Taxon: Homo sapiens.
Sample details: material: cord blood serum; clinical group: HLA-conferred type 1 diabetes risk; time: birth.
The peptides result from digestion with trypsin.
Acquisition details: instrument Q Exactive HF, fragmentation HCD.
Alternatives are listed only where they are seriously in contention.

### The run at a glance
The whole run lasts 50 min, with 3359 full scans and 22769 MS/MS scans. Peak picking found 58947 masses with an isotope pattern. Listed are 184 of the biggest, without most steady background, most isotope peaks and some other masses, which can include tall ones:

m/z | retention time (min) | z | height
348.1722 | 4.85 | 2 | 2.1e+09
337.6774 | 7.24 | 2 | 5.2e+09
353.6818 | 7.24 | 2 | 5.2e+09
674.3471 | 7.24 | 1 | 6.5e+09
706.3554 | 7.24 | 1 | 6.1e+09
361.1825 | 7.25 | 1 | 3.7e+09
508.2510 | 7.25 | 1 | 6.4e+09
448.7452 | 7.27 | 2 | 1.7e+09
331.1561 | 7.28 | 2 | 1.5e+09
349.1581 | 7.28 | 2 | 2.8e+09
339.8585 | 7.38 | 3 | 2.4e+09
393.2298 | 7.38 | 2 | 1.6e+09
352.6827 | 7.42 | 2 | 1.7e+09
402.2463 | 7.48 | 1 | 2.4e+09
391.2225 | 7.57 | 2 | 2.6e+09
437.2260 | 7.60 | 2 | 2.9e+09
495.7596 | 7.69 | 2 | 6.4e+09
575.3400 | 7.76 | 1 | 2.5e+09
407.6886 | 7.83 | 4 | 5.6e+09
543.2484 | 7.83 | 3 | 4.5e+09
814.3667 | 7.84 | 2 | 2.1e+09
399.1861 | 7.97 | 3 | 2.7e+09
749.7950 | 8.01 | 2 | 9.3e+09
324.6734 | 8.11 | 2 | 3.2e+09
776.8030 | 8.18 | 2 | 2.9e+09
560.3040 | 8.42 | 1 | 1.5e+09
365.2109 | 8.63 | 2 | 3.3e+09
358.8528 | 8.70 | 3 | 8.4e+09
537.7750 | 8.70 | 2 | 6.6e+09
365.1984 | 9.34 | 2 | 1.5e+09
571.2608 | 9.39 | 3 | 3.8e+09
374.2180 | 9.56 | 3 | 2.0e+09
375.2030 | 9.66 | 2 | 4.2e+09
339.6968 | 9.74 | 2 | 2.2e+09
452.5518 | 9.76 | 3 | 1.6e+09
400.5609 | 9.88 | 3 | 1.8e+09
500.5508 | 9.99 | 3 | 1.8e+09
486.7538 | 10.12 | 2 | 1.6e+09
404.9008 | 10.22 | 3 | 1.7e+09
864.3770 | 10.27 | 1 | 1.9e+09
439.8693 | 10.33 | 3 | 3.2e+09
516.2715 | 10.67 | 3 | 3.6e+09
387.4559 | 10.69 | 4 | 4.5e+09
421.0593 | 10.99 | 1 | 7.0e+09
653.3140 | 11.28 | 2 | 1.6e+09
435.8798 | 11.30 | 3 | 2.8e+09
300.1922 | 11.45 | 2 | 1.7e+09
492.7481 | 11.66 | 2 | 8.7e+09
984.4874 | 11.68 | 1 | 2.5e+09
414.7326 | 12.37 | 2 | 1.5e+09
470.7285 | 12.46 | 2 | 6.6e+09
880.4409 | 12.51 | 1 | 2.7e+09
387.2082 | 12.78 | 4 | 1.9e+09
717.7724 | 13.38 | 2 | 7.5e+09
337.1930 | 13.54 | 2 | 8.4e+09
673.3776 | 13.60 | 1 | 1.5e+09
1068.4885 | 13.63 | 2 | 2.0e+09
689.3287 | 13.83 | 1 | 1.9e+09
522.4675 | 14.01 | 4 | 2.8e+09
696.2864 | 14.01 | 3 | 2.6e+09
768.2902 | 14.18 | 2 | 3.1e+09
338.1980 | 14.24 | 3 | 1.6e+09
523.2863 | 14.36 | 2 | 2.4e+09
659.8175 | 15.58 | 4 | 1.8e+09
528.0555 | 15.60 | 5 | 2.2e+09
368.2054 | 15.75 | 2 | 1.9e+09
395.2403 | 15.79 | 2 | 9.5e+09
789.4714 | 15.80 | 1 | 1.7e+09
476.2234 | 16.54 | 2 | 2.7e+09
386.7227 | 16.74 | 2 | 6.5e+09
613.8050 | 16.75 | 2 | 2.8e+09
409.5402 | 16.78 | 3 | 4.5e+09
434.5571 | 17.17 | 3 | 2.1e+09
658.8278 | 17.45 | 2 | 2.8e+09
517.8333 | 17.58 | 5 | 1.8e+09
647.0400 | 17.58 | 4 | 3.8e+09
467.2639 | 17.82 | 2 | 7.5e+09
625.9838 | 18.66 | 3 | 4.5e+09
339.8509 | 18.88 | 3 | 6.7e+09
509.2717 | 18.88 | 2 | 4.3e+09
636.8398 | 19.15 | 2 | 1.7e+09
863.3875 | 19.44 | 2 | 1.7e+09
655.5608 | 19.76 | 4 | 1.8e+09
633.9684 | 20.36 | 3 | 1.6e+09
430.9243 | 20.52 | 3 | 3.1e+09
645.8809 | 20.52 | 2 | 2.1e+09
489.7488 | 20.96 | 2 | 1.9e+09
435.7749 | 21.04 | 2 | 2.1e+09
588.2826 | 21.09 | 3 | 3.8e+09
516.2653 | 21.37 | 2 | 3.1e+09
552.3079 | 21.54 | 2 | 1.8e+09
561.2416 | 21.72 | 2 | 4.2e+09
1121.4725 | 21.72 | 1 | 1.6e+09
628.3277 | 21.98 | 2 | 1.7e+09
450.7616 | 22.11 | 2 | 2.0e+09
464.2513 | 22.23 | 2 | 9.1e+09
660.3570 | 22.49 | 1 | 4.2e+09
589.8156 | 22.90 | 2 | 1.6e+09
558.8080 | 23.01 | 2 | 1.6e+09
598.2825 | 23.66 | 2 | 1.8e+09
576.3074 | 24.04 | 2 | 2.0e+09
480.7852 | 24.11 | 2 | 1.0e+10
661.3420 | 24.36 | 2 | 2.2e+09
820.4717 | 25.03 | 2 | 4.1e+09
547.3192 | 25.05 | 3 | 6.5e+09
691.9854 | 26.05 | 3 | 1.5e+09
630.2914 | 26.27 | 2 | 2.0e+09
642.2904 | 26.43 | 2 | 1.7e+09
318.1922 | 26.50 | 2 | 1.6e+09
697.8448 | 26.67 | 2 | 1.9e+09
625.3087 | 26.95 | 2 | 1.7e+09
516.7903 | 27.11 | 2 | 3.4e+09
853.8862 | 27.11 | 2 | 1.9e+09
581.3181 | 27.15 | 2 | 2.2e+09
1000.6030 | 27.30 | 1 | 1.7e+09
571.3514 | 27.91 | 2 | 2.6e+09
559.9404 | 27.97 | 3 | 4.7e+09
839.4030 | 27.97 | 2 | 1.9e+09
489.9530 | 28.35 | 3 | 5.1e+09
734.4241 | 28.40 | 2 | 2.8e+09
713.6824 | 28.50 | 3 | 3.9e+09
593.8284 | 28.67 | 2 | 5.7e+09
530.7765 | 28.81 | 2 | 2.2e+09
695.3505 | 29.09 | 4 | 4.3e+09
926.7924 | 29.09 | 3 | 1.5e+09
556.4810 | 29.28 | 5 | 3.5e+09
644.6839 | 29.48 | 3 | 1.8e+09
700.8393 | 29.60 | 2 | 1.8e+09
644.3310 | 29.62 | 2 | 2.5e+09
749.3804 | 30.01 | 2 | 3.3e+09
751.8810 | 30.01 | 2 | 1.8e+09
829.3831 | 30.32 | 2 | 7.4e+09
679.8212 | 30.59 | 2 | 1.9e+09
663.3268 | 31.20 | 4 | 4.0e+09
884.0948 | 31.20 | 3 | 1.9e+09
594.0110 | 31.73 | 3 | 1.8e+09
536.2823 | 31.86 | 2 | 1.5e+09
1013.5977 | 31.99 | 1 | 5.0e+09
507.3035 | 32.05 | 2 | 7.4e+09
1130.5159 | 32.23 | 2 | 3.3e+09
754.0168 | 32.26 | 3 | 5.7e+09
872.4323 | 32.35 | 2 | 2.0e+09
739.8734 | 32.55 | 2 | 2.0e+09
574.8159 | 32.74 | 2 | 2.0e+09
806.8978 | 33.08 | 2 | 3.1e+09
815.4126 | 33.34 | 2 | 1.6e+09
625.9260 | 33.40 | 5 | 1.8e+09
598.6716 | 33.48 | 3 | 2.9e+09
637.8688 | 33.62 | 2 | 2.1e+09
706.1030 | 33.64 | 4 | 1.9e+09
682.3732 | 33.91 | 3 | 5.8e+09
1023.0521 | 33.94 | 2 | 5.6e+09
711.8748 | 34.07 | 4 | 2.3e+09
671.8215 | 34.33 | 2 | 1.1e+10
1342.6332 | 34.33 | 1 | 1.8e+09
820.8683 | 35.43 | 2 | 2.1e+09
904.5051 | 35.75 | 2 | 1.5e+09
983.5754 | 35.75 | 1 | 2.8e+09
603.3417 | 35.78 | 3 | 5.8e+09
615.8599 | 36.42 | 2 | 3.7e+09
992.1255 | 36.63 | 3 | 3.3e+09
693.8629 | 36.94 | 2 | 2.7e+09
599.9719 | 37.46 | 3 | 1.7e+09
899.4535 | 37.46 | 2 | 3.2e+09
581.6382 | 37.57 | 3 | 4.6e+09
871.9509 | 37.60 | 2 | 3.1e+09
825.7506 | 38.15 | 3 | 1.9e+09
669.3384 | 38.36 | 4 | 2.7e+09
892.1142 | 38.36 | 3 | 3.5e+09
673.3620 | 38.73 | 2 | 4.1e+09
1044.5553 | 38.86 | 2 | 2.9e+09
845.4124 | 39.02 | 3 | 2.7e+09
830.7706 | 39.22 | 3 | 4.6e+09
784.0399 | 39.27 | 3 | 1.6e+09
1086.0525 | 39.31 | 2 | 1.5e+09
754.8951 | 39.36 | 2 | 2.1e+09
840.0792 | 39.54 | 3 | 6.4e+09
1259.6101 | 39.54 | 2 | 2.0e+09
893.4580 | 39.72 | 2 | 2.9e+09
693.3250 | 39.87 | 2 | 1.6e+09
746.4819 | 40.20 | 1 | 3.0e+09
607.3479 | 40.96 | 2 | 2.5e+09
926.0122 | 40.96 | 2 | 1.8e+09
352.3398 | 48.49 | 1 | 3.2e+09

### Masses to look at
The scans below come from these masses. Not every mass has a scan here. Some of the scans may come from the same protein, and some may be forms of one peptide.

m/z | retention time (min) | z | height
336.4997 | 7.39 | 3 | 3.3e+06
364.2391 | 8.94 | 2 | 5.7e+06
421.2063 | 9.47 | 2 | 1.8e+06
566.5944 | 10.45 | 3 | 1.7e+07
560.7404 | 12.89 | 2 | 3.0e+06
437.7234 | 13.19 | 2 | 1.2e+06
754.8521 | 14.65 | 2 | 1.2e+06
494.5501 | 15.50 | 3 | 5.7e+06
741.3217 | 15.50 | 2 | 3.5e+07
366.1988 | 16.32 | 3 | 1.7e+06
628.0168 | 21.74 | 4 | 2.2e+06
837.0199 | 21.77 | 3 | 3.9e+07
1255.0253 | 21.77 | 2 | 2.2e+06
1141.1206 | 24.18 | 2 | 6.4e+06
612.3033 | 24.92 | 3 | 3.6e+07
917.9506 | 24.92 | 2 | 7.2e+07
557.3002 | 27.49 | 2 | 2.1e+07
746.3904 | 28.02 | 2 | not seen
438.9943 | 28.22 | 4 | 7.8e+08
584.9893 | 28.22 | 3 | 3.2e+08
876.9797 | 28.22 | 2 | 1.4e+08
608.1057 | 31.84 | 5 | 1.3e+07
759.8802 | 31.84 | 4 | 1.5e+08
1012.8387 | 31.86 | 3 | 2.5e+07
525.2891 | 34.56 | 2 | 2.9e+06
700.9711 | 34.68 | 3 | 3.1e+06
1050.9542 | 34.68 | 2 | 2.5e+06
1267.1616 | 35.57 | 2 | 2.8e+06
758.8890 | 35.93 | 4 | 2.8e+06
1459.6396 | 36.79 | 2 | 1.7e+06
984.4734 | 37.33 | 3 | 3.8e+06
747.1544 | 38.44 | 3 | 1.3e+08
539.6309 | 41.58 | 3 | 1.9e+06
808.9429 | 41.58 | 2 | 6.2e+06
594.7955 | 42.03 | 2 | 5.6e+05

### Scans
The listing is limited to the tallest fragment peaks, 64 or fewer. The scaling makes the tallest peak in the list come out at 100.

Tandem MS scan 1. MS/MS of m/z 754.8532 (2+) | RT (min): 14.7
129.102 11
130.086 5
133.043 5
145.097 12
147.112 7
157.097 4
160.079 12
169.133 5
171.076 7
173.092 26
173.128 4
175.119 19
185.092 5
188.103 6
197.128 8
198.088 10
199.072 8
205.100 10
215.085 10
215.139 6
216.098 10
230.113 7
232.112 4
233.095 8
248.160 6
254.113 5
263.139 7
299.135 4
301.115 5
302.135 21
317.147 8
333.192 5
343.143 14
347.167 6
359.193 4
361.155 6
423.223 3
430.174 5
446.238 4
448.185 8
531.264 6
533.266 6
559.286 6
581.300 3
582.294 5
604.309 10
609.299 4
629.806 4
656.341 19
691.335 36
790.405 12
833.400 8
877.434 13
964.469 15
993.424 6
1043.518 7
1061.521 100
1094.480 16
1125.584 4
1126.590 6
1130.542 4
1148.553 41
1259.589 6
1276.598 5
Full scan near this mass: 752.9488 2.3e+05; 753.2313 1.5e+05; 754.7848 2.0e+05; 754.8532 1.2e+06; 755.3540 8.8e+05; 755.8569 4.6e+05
ID: MTQSPSSVSASVGDR
Estimated confidence: near certain
What each peak is: {"129.102": "internal-VG-CO", "157.097": "internal-VG", "175.119": "y1", "185.092": "internal-SP", "188.103": "internal-QS-CO", "198.088": "internal-QS-H2O", "205.100": "a2", "215.085": "b2-H2O", "216.098": "internal-QS", "230.113": "internal-TQ", "233.095": "b2", "299.135": "internal-TQS-H2O", "317.147": "internal-TQS", "343.143": "b3-H2O", "347.167": "y3", "361.155": "b3", "430.174": "b4-H2O", "446.238": "y4", "448.185": "b4", "531.264": "y11++", "533.266": "y5", "604.309": "y6", "629.806": "y13-H2O++", "691.335": "y7", "790.405": "y8", "877.434": "y9", "964.469": "y10", "1043.518": "y11-H2O", "1061.521": "y11", "1130.542": "y12-H2O", "1148.553": "y12", "1259.589": "y13-NH3"}

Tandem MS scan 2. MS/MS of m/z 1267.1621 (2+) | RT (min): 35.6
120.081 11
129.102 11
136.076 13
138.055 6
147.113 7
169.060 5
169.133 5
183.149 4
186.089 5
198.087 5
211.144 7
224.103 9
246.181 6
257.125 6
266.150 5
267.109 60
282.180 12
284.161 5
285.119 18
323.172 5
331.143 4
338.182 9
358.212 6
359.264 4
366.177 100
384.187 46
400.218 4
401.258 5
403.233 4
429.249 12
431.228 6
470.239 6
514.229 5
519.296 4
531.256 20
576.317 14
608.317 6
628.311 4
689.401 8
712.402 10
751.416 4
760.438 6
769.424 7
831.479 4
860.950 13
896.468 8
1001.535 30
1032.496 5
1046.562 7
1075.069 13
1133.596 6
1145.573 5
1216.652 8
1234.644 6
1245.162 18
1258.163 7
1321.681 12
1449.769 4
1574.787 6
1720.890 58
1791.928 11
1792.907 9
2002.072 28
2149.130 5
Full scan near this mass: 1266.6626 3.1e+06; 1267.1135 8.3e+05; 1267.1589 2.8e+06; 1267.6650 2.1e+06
ID: PSVFPLAPC(cam)SRSTSGGTAALGC(cam)LVK
Estimated confidence: very likely
What each peak is: {"120.081": "imm F", "129.102": "y1-H2O", "147.113": "y1", "246.181": "y2", "266.150": "b3-H2O", "284.161": "b3", "359.264": "y3", "403.233": "a4", "431.228": "b4", "519.296": "y4", "576.317": "y5", "689.401": "y6", "712.402": "b7", "760.438": "y7", "831.479": "y8", "1046.562": "y11", "1133.596": "y12", "1234.644": "y13", "1321.681": "y14"}

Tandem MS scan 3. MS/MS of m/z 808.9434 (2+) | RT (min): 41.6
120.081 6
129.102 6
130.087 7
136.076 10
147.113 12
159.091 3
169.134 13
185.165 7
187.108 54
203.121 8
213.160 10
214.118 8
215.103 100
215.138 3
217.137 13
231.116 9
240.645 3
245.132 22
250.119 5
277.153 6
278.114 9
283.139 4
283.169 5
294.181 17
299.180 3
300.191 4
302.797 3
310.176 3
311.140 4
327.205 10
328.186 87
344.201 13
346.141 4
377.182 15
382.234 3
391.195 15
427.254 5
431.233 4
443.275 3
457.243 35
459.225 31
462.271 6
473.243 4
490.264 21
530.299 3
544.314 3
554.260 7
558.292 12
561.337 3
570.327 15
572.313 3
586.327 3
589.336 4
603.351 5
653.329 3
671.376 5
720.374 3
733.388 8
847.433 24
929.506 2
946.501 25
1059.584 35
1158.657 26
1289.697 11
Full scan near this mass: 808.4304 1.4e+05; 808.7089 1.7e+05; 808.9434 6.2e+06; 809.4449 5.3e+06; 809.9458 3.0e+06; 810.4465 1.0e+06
ID: DVLMVLVNYIYFK
Estimated confidence: near certain
What each peak is: {"120.081": "imm F", "129.102": "y1-H2O", "130.087": "y1-NH3", "136.076": "imm Y", "147.113": "y1", "185.165": "internal-VL-CO", "187.108": "a2", "203.121": "internal-MV-CO", "213.160": "internal-VL", "214.118": "internal-VN", "215.103": "b2", "217.137": "internal-LM-CO", "231.116": "internal-MV", "245.132": "internal-LM", "250.119": "internal-NY-CO", "277.153": "y2-NH3", "278.114": "internal-NY", "294.181": "y2", "300.191": "a3", "310.176": "b3-H2O", "311.140": "internal-YF", "327.205": "internal-LVN", "328.186": "b3", "344.201": "internal-VLM", "377.182": "internal-VNY", "391.195": "internal-NYI", "431.233": "a4", "457.243": "y3", "459.225": "b4", "490.264": "internal-LVNY", "530.299": "y8++", "554.260": "internal-NYIY", "558.292": "b5", "570.327": "y4", "671.376": "b6", "733.388": "y5", "847.433": "y6", "946.501": "y7", "1059.584": "y8", "1158.657": "y9", "1289.697": "y10"}

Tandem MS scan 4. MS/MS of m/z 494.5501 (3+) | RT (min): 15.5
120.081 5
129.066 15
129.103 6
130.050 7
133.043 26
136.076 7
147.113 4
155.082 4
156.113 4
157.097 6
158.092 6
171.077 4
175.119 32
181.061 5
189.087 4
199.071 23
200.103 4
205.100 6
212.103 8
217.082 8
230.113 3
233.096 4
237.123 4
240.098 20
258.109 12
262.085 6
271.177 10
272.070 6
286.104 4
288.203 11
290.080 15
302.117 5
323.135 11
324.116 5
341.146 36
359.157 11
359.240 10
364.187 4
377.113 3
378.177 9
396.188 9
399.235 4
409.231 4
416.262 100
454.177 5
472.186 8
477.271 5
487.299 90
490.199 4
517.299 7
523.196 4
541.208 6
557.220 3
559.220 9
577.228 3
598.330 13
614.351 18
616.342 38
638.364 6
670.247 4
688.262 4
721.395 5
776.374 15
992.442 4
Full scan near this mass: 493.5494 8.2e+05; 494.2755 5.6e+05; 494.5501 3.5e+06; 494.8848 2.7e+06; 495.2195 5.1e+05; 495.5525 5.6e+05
ID: EQTMSEC(cam)EAGALR
Estimated confidence: near certain
What each peak is: {"129.066": "internal-AG", "133.043": "imm C(cam)", "158.092": "y1-NH3", "175.119": "y1", "189.087": "internal-SE-CO", "199.071": "internal-SE-H2O", "200.103": "internal-AGA", "205.100": "internal-TM-CO", "217.082": "internal-SE", "230.113": "a2", "233.096": "internal-TM", "240.098": "b2-H2O", "258.109": "b2", "262.085": "internal-EC(cam)-CO", "271.177": "y2-NH3", "272.070": "internal-EC(cam)-H2O", "288.203": "y2", "290.080": "internal-EC(cam)", "341.146": "b3-H2O", "359.157": "b3", "359.240": "y3", "377.113": "internal-SEC(cam)", "399.235": "y4-NH3", "416.262": "y4", "472.186": "b4-H2O", "487.299": "y5", "490.199": "b4", "559.220": "b5-H2O", "577.228": "b5", "598.330": "y6-H2O", "616.342": "y6", "688.262": "b6-H2O", "776.374": "y7", "992.442": "y9"}

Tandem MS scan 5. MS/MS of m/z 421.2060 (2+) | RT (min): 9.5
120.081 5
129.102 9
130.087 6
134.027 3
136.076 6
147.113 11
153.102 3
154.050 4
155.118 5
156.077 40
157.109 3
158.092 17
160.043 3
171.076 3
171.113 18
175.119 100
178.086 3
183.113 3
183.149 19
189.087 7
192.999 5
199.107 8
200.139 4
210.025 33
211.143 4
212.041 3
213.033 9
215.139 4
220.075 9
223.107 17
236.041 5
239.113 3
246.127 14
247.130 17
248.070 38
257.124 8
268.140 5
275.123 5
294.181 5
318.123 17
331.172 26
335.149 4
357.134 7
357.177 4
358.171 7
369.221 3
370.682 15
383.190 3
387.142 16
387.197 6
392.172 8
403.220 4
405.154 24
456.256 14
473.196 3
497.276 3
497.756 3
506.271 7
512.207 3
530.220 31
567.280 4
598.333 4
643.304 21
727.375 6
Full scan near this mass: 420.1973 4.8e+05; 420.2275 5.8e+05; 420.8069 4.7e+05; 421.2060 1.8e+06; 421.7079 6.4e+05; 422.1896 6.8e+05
ID: TPLGDTTH
Estimated confidence: near certain
What each peak is: {"156.077": "y1", "171.113": "a2", "199.107": "b2", "239.113": "y2-H2O", "257.124": "y2", "294.181": "b3-H2O", "358.171": "y3", "370.682": "y7++", "383.190": "internal-PLGD", "473.196": "y4", "512.207": "y5-H2O", "530.220": "y5", "567.280": "b6-H2O", "643.304": "y6"}

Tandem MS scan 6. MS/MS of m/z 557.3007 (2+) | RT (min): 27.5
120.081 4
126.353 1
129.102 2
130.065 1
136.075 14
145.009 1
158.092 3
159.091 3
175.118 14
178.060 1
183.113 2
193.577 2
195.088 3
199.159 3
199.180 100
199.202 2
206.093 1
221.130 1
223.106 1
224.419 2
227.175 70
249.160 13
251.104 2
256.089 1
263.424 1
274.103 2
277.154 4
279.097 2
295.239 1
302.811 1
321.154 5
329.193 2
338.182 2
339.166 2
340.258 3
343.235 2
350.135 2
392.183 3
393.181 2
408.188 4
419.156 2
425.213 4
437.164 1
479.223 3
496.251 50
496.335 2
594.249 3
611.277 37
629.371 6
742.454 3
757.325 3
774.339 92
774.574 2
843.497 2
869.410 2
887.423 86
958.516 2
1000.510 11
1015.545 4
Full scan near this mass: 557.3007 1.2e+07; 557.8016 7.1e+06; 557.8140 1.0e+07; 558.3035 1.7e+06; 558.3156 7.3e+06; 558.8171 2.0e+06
ID: LLIYS(fo)ASYR
Estimated confidence: very likely
What each peak is: {"136.075": "imm Y", "158.092": "y1-NH3", "175.118": "y1", "199.180": "a2", "223.106": "internal-SY-CO", "227.175": "b2", "249.160": "internal-IY-CO", "251.104": "internal-SY", "274.103": "internal-S(fo)AS", "277.154": "internal-IY", "279.097": "internal-YS(fo)", "321.154": "y2-NH3", "338.182": "y2", "340.258": "b3", "350.135": "internal-YS(fo)A", "392.183": "internal-IYS(fo)", "408.188": "y3-NH3", "425.213": "y3", "437.164": "internal-YS(fo)AS", "479.223": "y4-NH3", "496.251": "y4", "594.249": "y5-NH3", "611.277": "y5", "774.339": "y6", "869.410": "y7-H2O", "887.423": "y7", "1000.510": "y8"}

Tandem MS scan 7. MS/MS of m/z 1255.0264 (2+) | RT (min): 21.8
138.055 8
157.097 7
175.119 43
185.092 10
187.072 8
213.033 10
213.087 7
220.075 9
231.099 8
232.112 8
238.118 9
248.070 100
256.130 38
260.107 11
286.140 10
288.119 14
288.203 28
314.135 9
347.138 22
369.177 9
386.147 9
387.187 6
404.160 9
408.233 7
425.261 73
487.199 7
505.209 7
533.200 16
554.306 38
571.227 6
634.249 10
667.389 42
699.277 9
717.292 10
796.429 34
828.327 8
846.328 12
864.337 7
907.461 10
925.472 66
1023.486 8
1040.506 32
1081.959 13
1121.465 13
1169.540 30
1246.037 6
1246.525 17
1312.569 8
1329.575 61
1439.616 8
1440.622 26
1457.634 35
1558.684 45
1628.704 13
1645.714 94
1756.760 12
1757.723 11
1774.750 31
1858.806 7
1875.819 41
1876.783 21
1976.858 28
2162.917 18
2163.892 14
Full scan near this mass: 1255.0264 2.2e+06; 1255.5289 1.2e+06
ID: SC(cam)VGETTESTQC(cam)EDEELEHLR
Estimated confidence: near certain
What each peak is: {"157.097": "internal-VG", "175.119": "y1", "187.072": "internal-GE", "213.087": "internal-ET-H2O", "220.075": "a2", "231.099": "internal-ET", "232.112": "internal-C(cam)V-CO", "248.070": "b2", "260.107": "internal-C(cam)V", "286.140": "internal-VGE", "288.119": "internal-GET", "288.203": "y2", "347.138": "b3", "386.147": "b4-H2O", "387.187": "internal-VGET", "404.160": "b4", "408.233": "y3-NH3", "425.261": "y3", "505.209": "a5", "533.200": "b5", "554.306": "y4", "634.249": "b6", "667.389": "y5", "717.292": "b7-H2O", "796.429": "y6", "846.328": "b8-H2O", "864.337": "b8", "907.461": "y7-H2O", "925.472": "y7", "1023.486": "y8-NH3", "1040.506": "y8", "1081.959": "y18++", "1169.540": "y9", "1246.525": "precursor-NH3++", "1329.575": "y10", "1439.616": "y11-H2O", "1440.622": "y11-NH3", "1457.634": "y11", "1558.684": "y12", "1628.704": "y13-NH3", "1645.714": "y13", "1756.760": "y14-H2O", "1757.723": "y14-NH3", "1774.750": "y14", "1875.819": "y15", "1976.858": "y16", "2162.917": "y18"}

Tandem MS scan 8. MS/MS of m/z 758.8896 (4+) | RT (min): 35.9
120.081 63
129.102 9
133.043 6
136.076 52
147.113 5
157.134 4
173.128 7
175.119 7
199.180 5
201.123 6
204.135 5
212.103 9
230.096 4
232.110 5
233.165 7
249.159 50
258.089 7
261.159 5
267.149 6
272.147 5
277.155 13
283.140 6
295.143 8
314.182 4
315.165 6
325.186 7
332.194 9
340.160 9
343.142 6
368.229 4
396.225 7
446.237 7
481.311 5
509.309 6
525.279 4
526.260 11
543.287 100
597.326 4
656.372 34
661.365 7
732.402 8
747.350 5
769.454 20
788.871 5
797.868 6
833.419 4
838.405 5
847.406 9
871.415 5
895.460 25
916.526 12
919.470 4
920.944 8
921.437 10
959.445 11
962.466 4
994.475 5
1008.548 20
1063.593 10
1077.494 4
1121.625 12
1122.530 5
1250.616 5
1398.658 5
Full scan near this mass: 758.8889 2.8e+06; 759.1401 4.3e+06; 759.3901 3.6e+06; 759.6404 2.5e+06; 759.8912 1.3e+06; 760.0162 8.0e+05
ID: YLPC(cam)SVLRMDYKGDATVFFILPNQGK
Estimated confidence: very likely
What each peak is: {"120.081": "imm F", "129.102": "y1-H2O", "133.043": "imm C(cam)", "136.076": "imm Y", "147.113": "y1", "173.128": "internal-TV-CO", "201.123": "internal-TV", "204.135": "y2", "212.103": "internal-PN", "230.096": "internal-PC(cam)-CO", "233.165": "internal-FI-CO", "249.159": "a2", "258.089": "internal-PC(cam)", "261.159": "internal-FI", "267.149": "internal-FF-CO", "272.147": "y5++", "277.155": "b2", "295.143": "internal-FF", "314.182": "y3-H2O", "315.165": "y3-NH3", "325.186": "internal-LPN", "332.194": "y3", "340.160": "internal-PNQ", "446.237": "y4", "526.260": "y5-NH3", "543.287": "y5", "656.372": "y6", "769.454": "y7", "833.419": "b7", "916.526": "y8", "919.470": "y24+++", "1063.593": "y9", "1398.658": "b11"}

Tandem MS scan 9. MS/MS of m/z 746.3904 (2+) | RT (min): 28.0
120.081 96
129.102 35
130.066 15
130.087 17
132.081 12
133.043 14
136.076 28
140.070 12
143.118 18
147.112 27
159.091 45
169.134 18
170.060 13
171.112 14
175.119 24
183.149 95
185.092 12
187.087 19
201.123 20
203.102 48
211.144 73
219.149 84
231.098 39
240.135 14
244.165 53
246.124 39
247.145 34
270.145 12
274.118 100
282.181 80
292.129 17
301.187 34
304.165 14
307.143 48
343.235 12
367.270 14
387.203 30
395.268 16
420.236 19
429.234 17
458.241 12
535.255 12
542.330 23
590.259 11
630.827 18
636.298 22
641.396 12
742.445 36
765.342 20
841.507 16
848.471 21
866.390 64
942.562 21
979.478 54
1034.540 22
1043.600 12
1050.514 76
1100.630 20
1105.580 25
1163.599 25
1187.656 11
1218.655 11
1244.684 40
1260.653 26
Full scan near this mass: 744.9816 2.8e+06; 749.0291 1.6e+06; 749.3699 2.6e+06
ID: SWLAWYQQKPGK
Estimated confidence: near certain
What each peak is: {"129.102": "y1-H2O", "130.087": "y1-NH3", "136.076": "imm Y", "147.112": "y1", "159.091": "imm W", "246.124": "a2", "274.118": "b2", "301.187": "y3", "387.203": "b3", "458.241": "b4", "1034.540": "y8", "1105.580": "y9", "1218.655": "y10"}

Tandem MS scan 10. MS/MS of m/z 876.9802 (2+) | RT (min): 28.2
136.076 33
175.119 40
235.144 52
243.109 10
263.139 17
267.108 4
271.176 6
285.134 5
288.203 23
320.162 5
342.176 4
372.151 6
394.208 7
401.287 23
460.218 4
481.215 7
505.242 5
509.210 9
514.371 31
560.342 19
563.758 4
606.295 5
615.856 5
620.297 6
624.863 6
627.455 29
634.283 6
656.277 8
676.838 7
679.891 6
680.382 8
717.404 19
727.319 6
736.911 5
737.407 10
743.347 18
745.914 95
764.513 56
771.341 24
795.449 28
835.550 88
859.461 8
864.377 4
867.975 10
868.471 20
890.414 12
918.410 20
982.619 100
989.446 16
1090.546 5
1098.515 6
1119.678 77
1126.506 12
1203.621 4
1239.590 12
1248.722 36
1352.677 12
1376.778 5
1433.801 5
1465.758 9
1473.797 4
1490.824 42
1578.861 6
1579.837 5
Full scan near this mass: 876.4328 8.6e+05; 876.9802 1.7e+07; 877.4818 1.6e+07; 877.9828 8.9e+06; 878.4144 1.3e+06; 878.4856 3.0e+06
ID: YVGGQEHFAHLLILR
Estimated confidence: near certain
What each peak is: {"136.076": "imm Y", "175.119": "y1", "235.144": "a2", "243.109": "internal-GGQ", "263.139": "b2", "267.108": "internal-EH", "271.176": "y2-NH3", "285.134": "internal-HF", "288.203": "y2", "320.162": "b3", "342.176": "internal-VGGQ", "372.151": "internal-GGQE", "401.287": "y3", "505.242": "b5", "514.371": "y4", "560.342": "y9++", "563.758": "b10++", "615.856": "y10-H2O++", "620.297": "b11++", "624.863": "y10++", "627.455": "y5", "634.283": "b6", "676.838": "b12++", "679.891": "y11-H2O++", "680.382": "y11-NH3++", "717.404": "y12++", "736.911": "y13-H2O++", "737.407": "y13-NH3++", "743.347": "a7", "745.914": "y13++", "764.513": "y6", "771.341": "b7", "795.449": "y14++", "835.550": "y7", "867.975": "precursor-H2O++", "868.471": "precursor-NH3++", "890.414": "a8", "918.410": "b8", "982.619": "y8", "989.446": "b9", "1098.515": "a10", "1119.678": "y9", "1126.506": "b10", "1239.590": "b11", "1248.722": "y10", "1352.677": "b12", "1376.778": "y11", "1433.801": "y12", "1465.758": "b13", "1473.797": "y13-NH3", "1490.824": "y13"}

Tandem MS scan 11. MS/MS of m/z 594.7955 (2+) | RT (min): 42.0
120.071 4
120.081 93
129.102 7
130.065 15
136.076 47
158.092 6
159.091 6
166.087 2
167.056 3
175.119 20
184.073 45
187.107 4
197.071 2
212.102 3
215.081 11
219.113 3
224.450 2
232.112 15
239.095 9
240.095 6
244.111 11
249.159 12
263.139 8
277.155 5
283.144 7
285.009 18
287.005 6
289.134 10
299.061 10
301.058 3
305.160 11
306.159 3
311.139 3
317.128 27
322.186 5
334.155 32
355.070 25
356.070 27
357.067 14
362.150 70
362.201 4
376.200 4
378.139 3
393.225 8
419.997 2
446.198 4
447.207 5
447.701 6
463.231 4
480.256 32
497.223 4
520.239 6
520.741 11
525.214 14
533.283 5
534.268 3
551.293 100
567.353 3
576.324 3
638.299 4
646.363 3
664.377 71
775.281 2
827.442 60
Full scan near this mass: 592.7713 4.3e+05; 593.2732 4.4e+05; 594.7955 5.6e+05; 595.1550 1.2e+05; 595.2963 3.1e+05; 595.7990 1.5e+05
ID: (fo)-WFYIASAFR
Estimated confidence: very likely
What each peak is: {"120.081": "imm F", "136.076": "imm Y", "158.092": "y1-NH3", "159.091": "imm W", "175.119": "y1", "215.081": "b1", "219.113": "internal-AF", "249.159": "internal-YI-CO", "277.155": "internal-YI", "283.144": "internal-FY-CO", "305.160": "y2-NH3", "311.139": "internal-FY", "322.186": "y2", "334.155": "a2", "362.150": "b2", "376.200": "y3-NH3", "393.225": "y3", "463.231": "y4-NH3", "480.256": "y4", "497.223": "a3", "525.214": "b3", "533.283": "y5-H2O", "534.268": "y5-NH3", "551.293": "y5", "638.299": "b4", "646.363": "y6-H2O", "664.377": "y6", "827.442": "y7"}

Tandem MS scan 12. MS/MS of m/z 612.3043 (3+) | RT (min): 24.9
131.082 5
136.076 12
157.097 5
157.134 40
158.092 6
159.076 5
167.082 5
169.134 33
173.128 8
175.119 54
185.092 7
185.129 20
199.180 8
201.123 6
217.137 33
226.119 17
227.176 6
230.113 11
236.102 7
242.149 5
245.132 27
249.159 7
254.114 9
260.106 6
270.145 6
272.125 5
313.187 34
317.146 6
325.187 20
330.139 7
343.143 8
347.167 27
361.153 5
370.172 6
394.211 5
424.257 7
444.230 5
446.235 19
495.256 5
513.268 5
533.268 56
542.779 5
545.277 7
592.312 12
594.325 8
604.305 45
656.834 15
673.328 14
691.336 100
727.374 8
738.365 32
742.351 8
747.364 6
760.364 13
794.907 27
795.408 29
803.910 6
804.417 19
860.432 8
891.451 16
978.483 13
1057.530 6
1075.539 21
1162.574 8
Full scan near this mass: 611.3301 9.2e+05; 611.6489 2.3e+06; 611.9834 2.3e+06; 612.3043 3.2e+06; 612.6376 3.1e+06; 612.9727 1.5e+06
ID: AIQMTQSPSSLSASVGDR
Estimated confidence: near certain
What each peak is: {"131.082": "internal-SA-CO", "157.097": "internal-VG", "157.134": "a2", "158.092": "y1-NH3", "159.076": "internal-SA", "167.082": "internal-SP-H2O", "173.128": "internal-SL-CO", "175.119": "y1", "185.092": "internal-SP", "185.129": "b2", "201.123": "internal-SL", "230.113": "internal-TQ", "242.149": "internal-IQ", "254.114": "internal-SPS-H2O", "260.106": "internal-QM", "272.125": "internal-SPS", "313.187": "b3", "317.146": "internal-TQS", "330.139": "y3-NH3", "343.143": "internal-QMT-H2O", "347.167": "y3", "361.153": "internal-QMT", "444.230": "b4", "446.235": "y4", "533.268": "y5", "545.277": "b5", "604.305": "y6", "673.328": "b6", "691.336": "y7", "742.351": "b7-H2O", "760.364": "b7", "804.417": "y8", "891.451": "y9", "978.483": "y10", "1057.530": "y11-H2O", "1075.539": "y11", "1162.574": "y12"}

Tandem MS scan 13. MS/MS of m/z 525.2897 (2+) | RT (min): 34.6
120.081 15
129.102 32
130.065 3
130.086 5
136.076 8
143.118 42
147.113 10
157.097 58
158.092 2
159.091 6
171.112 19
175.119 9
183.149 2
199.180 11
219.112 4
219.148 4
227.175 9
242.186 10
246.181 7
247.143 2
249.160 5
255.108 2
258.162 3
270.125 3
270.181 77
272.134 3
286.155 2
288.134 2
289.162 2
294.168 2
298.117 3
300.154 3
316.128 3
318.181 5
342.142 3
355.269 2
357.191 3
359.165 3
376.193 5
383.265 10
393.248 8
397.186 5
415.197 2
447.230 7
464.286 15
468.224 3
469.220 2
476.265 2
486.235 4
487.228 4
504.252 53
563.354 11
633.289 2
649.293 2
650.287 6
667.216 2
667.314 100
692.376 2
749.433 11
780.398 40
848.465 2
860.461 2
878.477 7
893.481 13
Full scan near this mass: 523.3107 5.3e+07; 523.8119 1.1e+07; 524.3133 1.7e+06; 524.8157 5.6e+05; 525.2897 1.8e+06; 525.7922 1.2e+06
ID: (carb)-LLIYGASNR
Estimated confidence: very likely
What each peak is: {"129.102": "a1", "136.076": "imm Y", "157.097": "b1", "158.092": "y1-NH3", "175.119": "y1", "199.180": "internal-LI-CO", "227.175": "internal-LI", "242.186": "a2", "270.181": "b2", "272.134": "y2-NH3", "289.162": "y2", "355.269": "a3", "359.165": "y3-NH3", "376.193": "y3", "383.265": "b3", "447.230": "y4", "487.228": "y5-NH3", "504.252": "y5", "650.287": "y6-NH3", "667.314": "y6", "780.398": "y7", "893.481": "y8"}

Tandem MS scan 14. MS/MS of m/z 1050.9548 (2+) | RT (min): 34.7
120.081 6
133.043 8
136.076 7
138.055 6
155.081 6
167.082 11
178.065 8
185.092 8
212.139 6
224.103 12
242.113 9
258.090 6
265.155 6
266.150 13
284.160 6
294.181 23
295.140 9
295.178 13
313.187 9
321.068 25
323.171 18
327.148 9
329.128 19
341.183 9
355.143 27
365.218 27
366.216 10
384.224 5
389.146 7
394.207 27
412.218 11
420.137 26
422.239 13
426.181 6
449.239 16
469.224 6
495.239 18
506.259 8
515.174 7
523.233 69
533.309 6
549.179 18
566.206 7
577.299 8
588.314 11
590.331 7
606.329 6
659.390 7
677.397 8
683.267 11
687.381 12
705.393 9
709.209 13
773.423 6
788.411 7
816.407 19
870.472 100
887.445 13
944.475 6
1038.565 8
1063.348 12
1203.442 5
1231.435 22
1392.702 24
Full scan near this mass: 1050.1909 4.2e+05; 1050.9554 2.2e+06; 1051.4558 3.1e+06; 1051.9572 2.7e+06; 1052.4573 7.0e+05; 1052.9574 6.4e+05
ID: C(cam)C(cam)VEC(cam)PPC(cam)PAPPVAGPSVF
Estimated confidence: near certain
What each peak is: {"120.081": "imm F", "133.043": "a1", "224.103": "internal-GPS-H2O", "242.113": "internal-GPS", "265.155": "y2", "266.150": "internal-PAP", "284.160": "internal-PSV", "294.181": "internal-PPV", "321.068": "b2", "329.128": "internal-C(cam)PA", "341.183": "internal-GPSV", "355.143": "internal-C(cam)PP", "365.218": "internal-APPV", "389.146": "internal-C(cam)VE", "420.137": "b3", "422.239": "internal-PPVAG", "426.181": "internal-PC(cam)PA", "449.239": "y4", "506.259": "y5", "515.174": "internal-C(cam)PPC(cam)", "523.233": "internal-PPC(cam)PA", "533.309": "internal-PAPPVA", "549.179": "b4", "577.299": "y6", "709.209": "b5", "773.423": "y8", "870.472": "y9", "1038.565": "y11", "1063.348": "b8", "1203.442": "a10", "1231.435": "b10", "1392.702": "y14"}

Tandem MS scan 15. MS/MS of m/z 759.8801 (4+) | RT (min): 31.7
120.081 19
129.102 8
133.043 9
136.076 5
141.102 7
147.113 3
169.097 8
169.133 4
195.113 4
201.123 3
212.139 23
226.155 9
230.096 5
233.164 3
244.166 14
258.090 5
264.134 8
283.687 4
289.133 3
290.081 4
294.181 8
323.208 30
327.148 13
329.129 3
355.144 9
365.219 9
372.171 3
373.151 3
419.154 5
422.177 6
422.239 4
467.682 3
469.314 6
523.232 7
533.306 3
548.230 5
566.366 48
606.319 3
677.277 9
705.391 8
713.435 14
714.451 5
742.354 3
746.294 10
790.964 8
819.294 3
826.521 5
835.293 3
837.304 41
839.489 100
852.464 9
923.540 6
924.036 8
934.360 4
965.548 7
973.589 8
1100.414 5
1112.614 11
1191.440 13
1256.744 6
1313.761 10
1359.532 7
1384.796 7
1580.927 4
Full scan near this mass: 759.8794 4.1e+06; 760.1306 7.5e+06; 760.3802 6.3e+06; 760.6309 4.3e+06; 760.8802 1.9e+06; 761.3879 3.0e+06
ID: KC(cam)C(cam)VEC(cam)PPC(cam)PAPPVAGPSVFLFPPKPK
Estimated confidence: near certain
What each peak is: {"120.081": "imm F", "129.102": "y1-H2O", "133.043": "imm C(cam)", "141.102": "internal-PA-CO", "147.113": "y1", "169.097": "internal-PA", "195.113": "internal-PP", "226.155": "y2-H2O", "230.096": "internal-C(cam)P-CO", "244.166": "y2", "258.090": "internal-C(cam)P", "283.687": "y5++", "289.133": "b2", "290.081": "internal-EC(cam)", "294.181": "internal-PPV", "323.208": "internal-PPK", "329.129": "internal-C(cam)PA", "355.144": "internal-C(cam)PP", "365.219": "internal-APPV", "419.154": "b6++", "422.239": "internal-PPVAG", "467.682": "b7++", "469.314": "y4", "523.232": "internal-PPC(cam)PA", "533.306": "internal-PAPPVA", "548.230": "b4", "566.366": "y5", "677.277": "b5", "713.435": "y6", "790.964": "y15++", "819.294": "b6-H2O", "826.521": "y7", "837.304": "b6", "839.489": "y16++", "923.540": "y18++", "924.036": "y18++ 13C", "934.360": "b7", "973.589": "y8", "1191.440": "b9", "1256.744": "y11", "1313.761": "y12", "1359.532": "b11", "1384.796": "y13", "1580.927": "y15"}

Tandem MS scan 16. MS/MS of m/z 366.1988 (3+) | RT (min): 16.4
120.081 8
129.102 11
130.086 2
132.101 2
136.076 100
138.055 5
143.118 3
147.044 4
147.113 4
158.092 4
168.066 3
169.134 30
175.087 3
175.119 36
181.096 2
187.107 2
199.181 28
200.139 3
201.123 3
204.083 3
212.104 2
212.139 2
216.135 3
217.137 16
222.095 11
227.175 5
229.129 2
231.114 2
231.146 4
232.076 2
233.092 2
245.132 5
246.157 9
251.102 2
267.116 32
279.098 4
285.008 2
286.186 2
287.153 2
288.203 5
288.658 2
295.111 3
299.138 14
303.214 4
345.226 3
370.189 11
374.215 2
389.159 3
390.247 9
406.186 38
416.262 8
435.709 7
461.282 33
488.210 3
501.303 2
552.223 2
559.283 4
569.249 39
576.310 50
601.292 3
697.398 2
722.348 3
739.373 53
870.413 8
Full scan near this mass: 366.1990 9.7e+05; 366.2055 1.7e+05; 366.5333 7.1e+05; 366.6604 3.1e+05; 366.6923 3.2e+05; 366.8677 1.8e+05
ID: LMIYEGSKR
Estimated confidence: near certain
What each peak is: {"136.076": "imm Y", "158.092": "y1-NH3", "175.119": "y1", "216.135": "internal-SK", "217.137": "a2", "245.132": "b2", "286.186": "y2-NH3", "288.658": "y5++", "303.214": "y2", "370.189": "y6++", "390.247": "y3", "559.283": "y5-NH3", "576.310": "y5", "722.348": "y6-NH3", "739.373": "y6"}

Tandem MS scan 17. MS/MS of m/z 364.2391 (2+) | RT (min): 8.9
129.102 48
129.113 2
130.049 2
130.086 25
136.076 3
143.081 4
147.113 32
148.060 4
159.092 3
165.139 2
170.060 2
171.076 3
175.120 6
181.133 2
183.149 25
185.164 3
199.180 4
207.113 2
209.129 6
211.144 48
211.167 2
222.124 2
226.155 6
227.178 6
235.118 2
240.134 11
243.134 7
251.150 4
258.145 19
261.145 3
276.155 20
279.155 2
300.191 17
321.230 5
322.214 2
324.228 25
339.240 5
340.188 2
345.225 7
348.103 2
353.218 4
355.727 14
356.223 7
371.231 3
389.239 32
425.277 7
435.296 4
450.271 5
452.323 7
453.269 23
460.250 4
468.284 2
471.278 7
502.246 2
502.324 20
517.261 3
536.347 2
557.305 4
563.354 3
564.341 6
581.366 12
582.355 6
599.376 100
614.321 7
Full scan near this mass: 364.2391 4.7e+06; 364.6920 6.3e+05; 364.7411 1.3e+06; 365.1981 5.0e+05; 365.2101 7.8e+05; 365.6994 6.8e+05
ID: KPLIGTV
Estimated confidence: very likely
What each peak is: {"209.129": "b2-NH3", "226.155": "b2", "258.145": "y3-H2O", "276.155": "y3", "321.230": "b3-H2O", "322.214": "b3-NH3", "324.228": "internal-PLI", "339.240": "b3", "355.727": "precursor-NH3++", "371.231": "y4-H2O", "389.239": "y4", "435.296": "b4-NH3", "452.323": "b4", "502.324": "y5", "581.366": "y6-H2O", "599.376": "y6"}

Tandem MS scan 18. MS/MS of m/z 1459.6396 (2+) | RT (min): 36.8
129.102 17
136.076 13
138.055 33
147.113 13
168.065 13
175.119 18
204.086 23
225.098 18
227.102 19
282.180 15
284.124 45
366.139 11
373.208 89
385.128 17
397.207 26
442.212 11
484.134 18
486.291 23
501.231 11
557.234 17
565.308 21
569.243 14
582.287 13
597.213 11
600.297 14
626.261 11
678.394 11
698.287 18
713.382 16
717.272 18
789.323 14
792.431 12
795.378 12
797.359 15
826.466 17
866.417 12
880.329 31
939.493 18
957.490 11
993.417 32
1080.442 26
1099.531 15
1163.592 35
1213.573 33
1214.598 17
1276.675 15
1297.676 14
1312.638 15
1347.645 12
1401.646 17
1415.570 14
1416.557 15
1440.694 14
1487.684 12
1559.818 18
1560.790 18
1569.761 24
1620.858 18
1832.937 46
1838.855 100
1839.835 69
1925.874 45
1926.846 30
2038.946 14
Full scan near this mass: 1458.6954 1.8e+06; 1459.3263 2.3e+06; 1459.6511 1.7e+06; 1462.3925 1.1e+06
ID: DPALC(cam)C(cam)YLSPGDEQVNC(cam)FNINYLR
Estimated confidence: very likely
What each peak is: {"136.076": "imm Y", "175.119": "y1", "282.180": "internal-PAL", "284.124": "b3", "397.207": "b4", "442.212": "internal-PALC(cam)", "484.134": "internal-C(cam)C(cam)Y", "557.234": "b5", "565.308": "y4", "597.213": "internal-LC(cam)C(cam)Y", "678.394": "y5", "717.272": "b6", "792.431": "y6", "880.329": "b7", "939.493": "y7", "993.417": "b8", "1080.442": "b9", "1099.531": "y8", "1213.573": "y9", "1312.638": "y10", "1440.694": "y11", "1569.761": "y12", "1838.855": "y15", "1925.874": "y16", "2038.946": "y17"}

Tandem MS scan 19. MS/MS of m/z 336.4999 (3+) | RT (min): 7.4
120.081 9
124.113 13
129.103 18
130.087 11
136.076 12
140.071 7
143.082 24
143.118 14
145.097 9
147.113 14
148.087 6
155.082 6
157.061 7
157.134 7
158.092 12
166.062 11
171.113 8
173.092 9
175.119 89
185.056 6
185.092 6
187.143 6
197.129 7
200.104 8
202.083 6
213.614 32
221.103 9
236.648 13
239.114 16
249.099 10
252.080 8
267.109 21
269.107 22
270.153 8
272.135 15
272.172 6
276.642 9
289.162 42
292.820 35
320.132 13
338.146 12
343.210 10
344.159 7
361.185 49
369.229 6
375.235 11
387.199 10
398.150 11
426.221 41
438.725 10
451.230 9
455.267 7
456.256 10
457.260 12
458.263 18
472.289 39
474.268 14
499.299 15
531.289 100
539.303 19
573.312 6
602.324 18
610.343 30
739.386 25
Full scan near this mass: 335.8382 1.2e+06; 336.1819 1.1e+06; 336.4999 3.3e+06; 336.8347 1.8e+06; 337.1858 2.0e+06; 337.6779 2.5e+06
ID: MHEALHNR
Estimated confidence: near certain
What each peak is: {"158.092": "y1-NH3", "175.119": "y1", "213.614": "y3++", "269.107": "b2", "270.153": "y4++", "272.135": "y2-NH3", "289.162": "y2", "292.820": "y7+++", "338.146": "internal-HEA", "398.150": "b3", "426.221": "y3", "438.725": "y7++", "451.230": "internal-HEAL", "539.303": "y4", "610.343": "y5", "739.386": "y6"}

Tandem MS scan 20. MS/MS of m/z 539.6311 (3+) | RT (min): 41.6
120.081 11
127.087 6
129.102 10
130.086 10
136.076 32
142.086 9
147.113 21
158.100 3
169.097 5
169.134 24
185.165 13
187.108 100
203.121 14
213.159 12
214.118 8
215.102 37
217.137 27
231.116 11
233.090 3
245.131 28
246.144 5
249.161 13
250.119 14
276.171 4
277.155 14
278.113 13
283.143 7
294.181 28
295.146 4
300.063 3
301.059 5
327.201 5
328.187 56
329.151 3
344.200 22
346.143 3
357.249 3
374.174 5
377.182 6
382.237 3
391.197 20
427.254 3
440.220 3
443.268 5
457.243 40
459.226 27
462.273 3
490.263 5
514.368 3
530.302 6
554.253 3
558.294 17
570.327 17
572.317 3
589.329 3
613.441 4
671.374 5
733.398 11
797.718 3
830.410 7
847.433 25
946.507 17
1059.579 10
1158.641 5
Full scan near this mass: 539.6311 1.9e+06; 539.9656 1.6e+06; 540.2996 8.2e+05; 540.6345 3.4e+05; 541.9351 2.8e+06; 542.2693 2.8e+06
The same neutral mass as scan 3, in a different charge state and at about the same time. The peaks in common include that scan's y3, y4, y5, y6, y7, y8, y8++ and y9.
ID: DVLMVLVNYIYFK
Estimated confidence: near certain
What each peak is: {"120.081": "imm F", "129.102": "y1-H2O", "130.086": "y1-NH3", "136.076": "imm Y", "147.113": "y1", "185.165": "internal-VL-CO", "187.108": "a2", "203.121": "internal-MV-CO", "213.159": "internal-VL", "214.118": "internal-VN", "215.102": "b2", "217.137": "internal-LM-CO", "231.116": "internal-MV", "245.131": "internal-LM", "250.119": "internal-NY-CO", "276.171": "y2-H2O", "277.155": "y2-NH3", "278.113": "internal-NY", "294.181": "y2", "327.201": "internal-LVN", "328.187": "b3", "344.200": "internal-VLM", "377.182": "internal-VNY", "391.197": "internal-NYI", "440.220": "y3-NH3", "443.268": "internal-VLMV", "457.243": "y3", "459.226": "b4", "490.263": "internal-LVNY", "530.302": "y8++", "558.294": "b5", "570.327": "y4", "671.374": "b6", "733.398": "y5", "830.410": "y6-NH3", "847.433": "y6", "946.507": "y7", "1059.579": "y8", "1158.641": "y9"}

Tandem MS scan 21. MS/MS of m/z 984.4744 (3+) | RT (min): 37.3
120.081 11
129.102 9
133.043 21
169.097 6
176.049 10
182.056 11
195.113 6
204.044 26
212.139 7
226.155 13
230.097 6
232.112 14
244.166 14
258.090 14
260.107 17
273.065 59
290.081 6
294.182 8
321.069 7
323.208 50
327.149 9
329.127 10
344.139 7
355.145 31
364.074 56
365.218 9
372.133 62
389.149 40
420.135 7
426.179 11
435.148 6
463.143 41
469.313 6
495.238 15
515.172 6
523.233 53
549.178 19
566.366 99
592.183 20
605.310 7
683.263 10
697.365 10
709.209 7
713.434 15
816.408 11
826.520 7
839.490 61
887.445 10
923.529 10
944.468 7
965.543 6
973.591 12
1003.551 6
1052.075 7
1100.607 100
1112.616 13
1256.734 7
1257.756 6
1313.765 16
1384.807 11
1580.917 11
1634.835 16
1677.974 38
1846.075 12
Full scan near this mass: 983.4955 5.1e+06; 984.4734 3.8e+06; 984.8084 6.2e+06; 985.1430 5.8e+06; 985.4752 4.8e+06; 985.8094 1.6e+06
Compared with scan 15, this peptide measures about 85.09 Da lighter. The peaks in common include that scan's y7, y8, y11, y12, y13, y15, y16++ and y18++. Moved by the same mass: that scan's b2 to 204.044 (b1 here), b4 to 463.143 (b3 here), b5 to 592.183 (b4 here).
ID: (carb)-C(cam)C(cam)VEC(cam)PPC(cam)PAPPVAGPSVFLFPPKPK
Estimated confidence: very likely
What each peak is: {"120.081": "imm F", "129.102": "y1-H2O", "133.043": "imm C(cam)", "169.097": "internal-PA", "176.049": "a1", "195.113": "internal-PP", "204.044": "b1", "226.155": "y2-H2O", "230.097": "internal-C(cam)P-CO", "232.112": "internal-C(cam)V-CO", "244.166": "y2", "258.090": "internal-C(cam)P", "260.107": "internal-C(cam)V", "290.081": "internal-EC(cam)", "294.182": "internal-PPV", "323.208": "internal-PPK", "329.127": "internal-C(cam)PA", "355.145": "internal-C(cam)PP", "364.074": "b2", "365.218": "internal-APPV", "389.149": "internal-C(cam)VE", "426.179": "internal-PC(cam)PA", "435.148": "a3", "463.143": "b3", "469.313": "y4", "515.172": "internal-C(cam)PPC(cam)", "523.233": "internal-PPC(cam)PA", "549.178": "internal-C(cam)VEC(cam)", "566.366": "y5", "592.183": "b4", "713.434": "y6", "826.520": "y7", "839.490": "y16++", "923.529": "y18++", "973.591": "y8", "1003.551": "y19++", "1052.075": "y20++", "1100.607": "y21++", "1256.734": "y11", "1313.765": "y12", "1384.807": "y13", "1580.917": "y15", "1677.974": "y16", "1846.075": "y18"}

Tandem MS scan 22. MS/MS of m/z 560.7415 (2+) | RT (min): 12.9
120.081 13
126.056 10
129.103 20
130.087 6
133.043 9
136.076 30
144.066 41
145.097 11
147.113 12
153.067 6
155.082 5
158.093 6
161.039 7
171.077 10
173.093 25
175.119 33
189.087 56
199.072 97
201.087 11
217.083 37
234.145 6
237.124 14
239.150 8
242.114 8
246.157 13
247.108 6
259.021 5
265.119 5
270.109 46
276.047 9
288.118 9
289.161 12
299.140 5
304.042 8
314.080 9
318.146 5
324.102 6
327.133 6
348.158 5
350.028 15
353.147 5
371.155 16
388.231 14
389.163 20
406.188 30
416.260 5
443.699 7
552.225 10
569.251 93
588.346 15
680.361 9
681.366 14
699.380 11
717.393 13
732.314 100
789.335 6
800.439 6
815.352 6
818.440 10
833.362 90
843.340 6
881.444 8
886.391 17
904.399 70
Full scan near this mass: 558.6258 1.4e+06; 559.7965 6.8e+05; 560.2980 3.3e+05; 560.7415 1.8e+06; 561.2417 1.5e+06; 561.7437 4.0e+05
ID: DTATYYC(cam)AR
Estimated confidence: near certain
What each peak is: {"133.043": "imm C(cam)", "136.076": "imm Y", "145.097": "internal-TA-CO", "155.082": "internal-TA-H2O", "158.093": "y1-NH3", "173.093": "internal-TA", "175.119": "y1", "189.087": "a2", "199.072": "b2-H2O", "217.083": "b2", "237.124": "internal-TY-CO", "246.157": "y2", "247.108": "internal-TY-H2O", "265.119": "internal-TY", "270.109": "b3-H2O", "288.118": "b3", "299.140": "internal-YY-CO", "324.102": "internal-YC(cam)", "327.133": "internal-YY", "371.155": "b4-H2O", "389.163": "b4", "406.188": "y3", "443.699": "y7-H2O++", "552.225": "b5", "569.251": "y4", "732.314": "y5", "815.352": "y6-H2O", "833.362": "y6", "886.391": "y7-H2O", "904.399": "y7"}

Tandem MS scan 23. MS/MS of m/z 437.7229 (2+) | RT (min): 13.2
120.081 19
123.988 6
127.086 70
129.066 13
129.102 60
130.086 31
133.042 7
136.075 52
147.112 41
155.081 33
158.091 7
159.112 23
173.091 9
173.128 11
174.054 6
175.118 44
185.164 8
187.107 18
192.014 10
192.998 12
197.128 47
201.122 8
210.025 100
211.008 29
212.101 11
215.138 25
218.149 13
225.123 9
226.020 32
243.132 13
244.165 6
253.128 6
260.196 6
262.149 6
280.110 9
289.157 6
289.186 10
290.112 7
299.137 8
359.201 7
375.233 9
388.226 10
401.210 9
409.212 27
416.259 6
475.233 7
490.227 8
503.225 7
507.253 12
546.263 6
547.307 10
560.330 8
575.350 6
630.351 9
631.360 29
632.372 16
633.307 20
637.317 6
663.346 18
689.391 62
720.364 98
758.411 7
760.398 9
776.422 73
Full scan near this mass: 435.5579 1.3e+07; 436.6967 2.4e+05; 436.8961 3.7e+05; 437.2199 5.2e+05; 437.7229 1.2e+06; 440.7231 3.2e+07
ID: GPGGVW(diox)AAK
Estimated confidence: very likely
What each peak is: {"127.086": "a2", "129.102": "y1-H2O", "130.086": "y1-NH3", "147.112": "y1", "155.081": "b2", "201.122": "y2-NH3", "212.101": "b3", "218.149": "y2", "289.186": "y3", "409.212": "y8++", "490.227": "y4-NH3", "507.253": "y4", "663.346": "y6", "720.364": "y7"}

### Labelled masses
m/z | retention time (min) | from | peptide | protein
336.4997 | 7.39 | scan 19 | MHEALHNR | IGHG3
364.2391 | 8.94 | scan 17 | KPLIGTV | CDH5
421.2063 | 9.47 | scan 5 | TPLGDTTH | IGHG3
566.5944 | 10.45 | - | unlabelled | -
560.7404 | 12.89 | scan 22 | DTATYYC(cam)AR | Immunoglobulin mu heavy chain (P0DOX6) (or a close relative)
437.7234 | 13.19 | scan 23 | GPGGVW(diox)AAK | SAA4
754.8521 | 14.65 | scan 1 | MTQSPSSVSASVGDR | IGKV1D-12 (or a close relative)
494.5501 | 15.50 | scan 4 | EQTMSEC(cam)EAGALR | C7
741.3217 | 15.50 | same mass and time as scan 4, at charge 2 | EQTMSEC(cam)EAGALR | C7
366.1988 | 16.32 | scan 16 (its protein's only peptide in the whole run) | LMIYEGSKR | IGLV2-23 (rests on one peptide)
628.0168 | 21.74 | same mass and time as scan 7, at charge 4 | SC(cam)VGETTESTQC(cam)EDEELEHLR | C7
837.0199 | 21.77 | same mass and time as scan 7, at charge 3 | SC(cam)VGETTESTQC(cam)EDEELEHLR | C7
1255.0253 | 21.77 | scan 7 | SC(cam)VGETTESTQC(cam)EDEELEHLR | C7
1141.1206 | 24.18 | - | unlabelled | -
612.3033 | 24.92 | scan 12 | AIQMTQSPSSLSASVGDR | IGKV1-6
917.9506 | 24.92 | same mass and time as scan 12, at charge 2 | AIQMTQSPSSLSASVGDR | IGKV1-6
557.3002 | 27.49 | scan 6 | LLIYS(fo)ASYR | -
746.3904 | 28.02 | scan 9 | SWLAWYQQKPGK | IGKV1D-12 (or a close relative)
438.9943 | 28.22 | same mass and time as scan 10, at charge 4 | YVGGQEHFAHLLILR | ORM1
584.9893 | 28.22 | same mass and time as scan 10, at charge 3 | YVGGQEHFAHLLILR | ORM1
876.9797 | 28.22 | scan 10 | YVGGQEHFAHLLILR | ORM1
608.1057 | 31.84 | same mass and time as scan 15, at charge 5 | KC(cam)C(cam)VEC(cam)PPC(cam)PAPPVAGPSVFLFPPKPK | IGHG2
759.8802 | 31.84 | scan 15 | KC(cam)C(cam)VEC(cam)PPC(cam)PAPPVAGPSVFLFPPKPK | IGHG2
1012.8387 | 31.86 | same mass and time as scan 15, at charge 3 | KC(cam)C(cam)VEC(cam)PPC(cam)PAPPVAGPSVFLFPPKPK | IGHG2
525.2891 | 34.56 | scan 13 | (carb)-LLIYGASNR | -
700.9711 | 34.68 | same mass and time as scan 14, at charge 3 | C(cam)C(cam)VEC(cam)PPC(cam)PAPPVAGPSVF | IGHG2
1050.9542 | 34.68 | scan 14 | C(cam)C(cam)VEC(cam)PPC(cam)PAPPVAGPSVF | IGHG2
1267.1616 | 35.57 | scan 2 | PSVFPLAPC(cam)SRSTSGGTAALGC(cam)LVK | IGHG3
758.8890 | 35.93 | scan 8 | YLPC(cam)SVLRMDYKGDATVFFILPNQGK | SERPINA4
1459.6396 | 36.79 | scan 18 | DPALC(cam)C(cam)YLSPGDEQVNC(cam)FNINYLR | ECM1
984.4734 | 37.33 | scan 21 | (carb)-C(cam)C(cam)VEC(cam)PPC(cam)PAPPVAGPSVFLFPPKPK | IGHG2
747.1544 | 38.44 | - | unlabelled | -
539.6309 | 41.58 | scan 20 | DVLMVLVNYIYFK | SERPINA4
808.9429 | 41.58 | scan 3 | DVLMVLVNYIYFK | SERPINA4
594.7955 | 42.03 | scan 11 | (fo)-WFYIASAFR | ORM1 (or a close relative)

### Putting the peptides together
- Scans 1 and 9: 2 peptides of Immunoglobulin kappa variable 1D-12 (IGKV1D-12, P01611). These scans cover residues 26-40 and 53-64 of its 117 residues. Each could also come from a close relative.
- Scans 2, 5 and 19: 3 peptides of Immunoglobulin heavy constant gamma 3 (IGHG3, P01860). These scans cover residues 6-30, 102-109 and 358-365 of its 446 residues.
- Scans 3, 8 and 20: 2 peptides of Kallistatin (SERPINA4, P29622). These scans cover residues 204-216 and 260-285 of its 427 residues.
- Scans 4 and 7: 2 peptides of Complement component C7 (C7, P10643). These scans cover residues 534-554 and 812-824 of its 843 residues.
- Scans 10 and 11: 2 peptides of Alpha-1-acid glycoprotein 1 (ORM1, P02763). These scans cover residues 43-51 and 109-123 of its 201 residues. 1 of the peptides could also come from a close relative.
- Scans 14, 15 and 21: 3 peptides of Immunoglobulin heavy constant gamma 2 (IGHG2, P01859). These scans cover residues 101-127 of its 395 residues.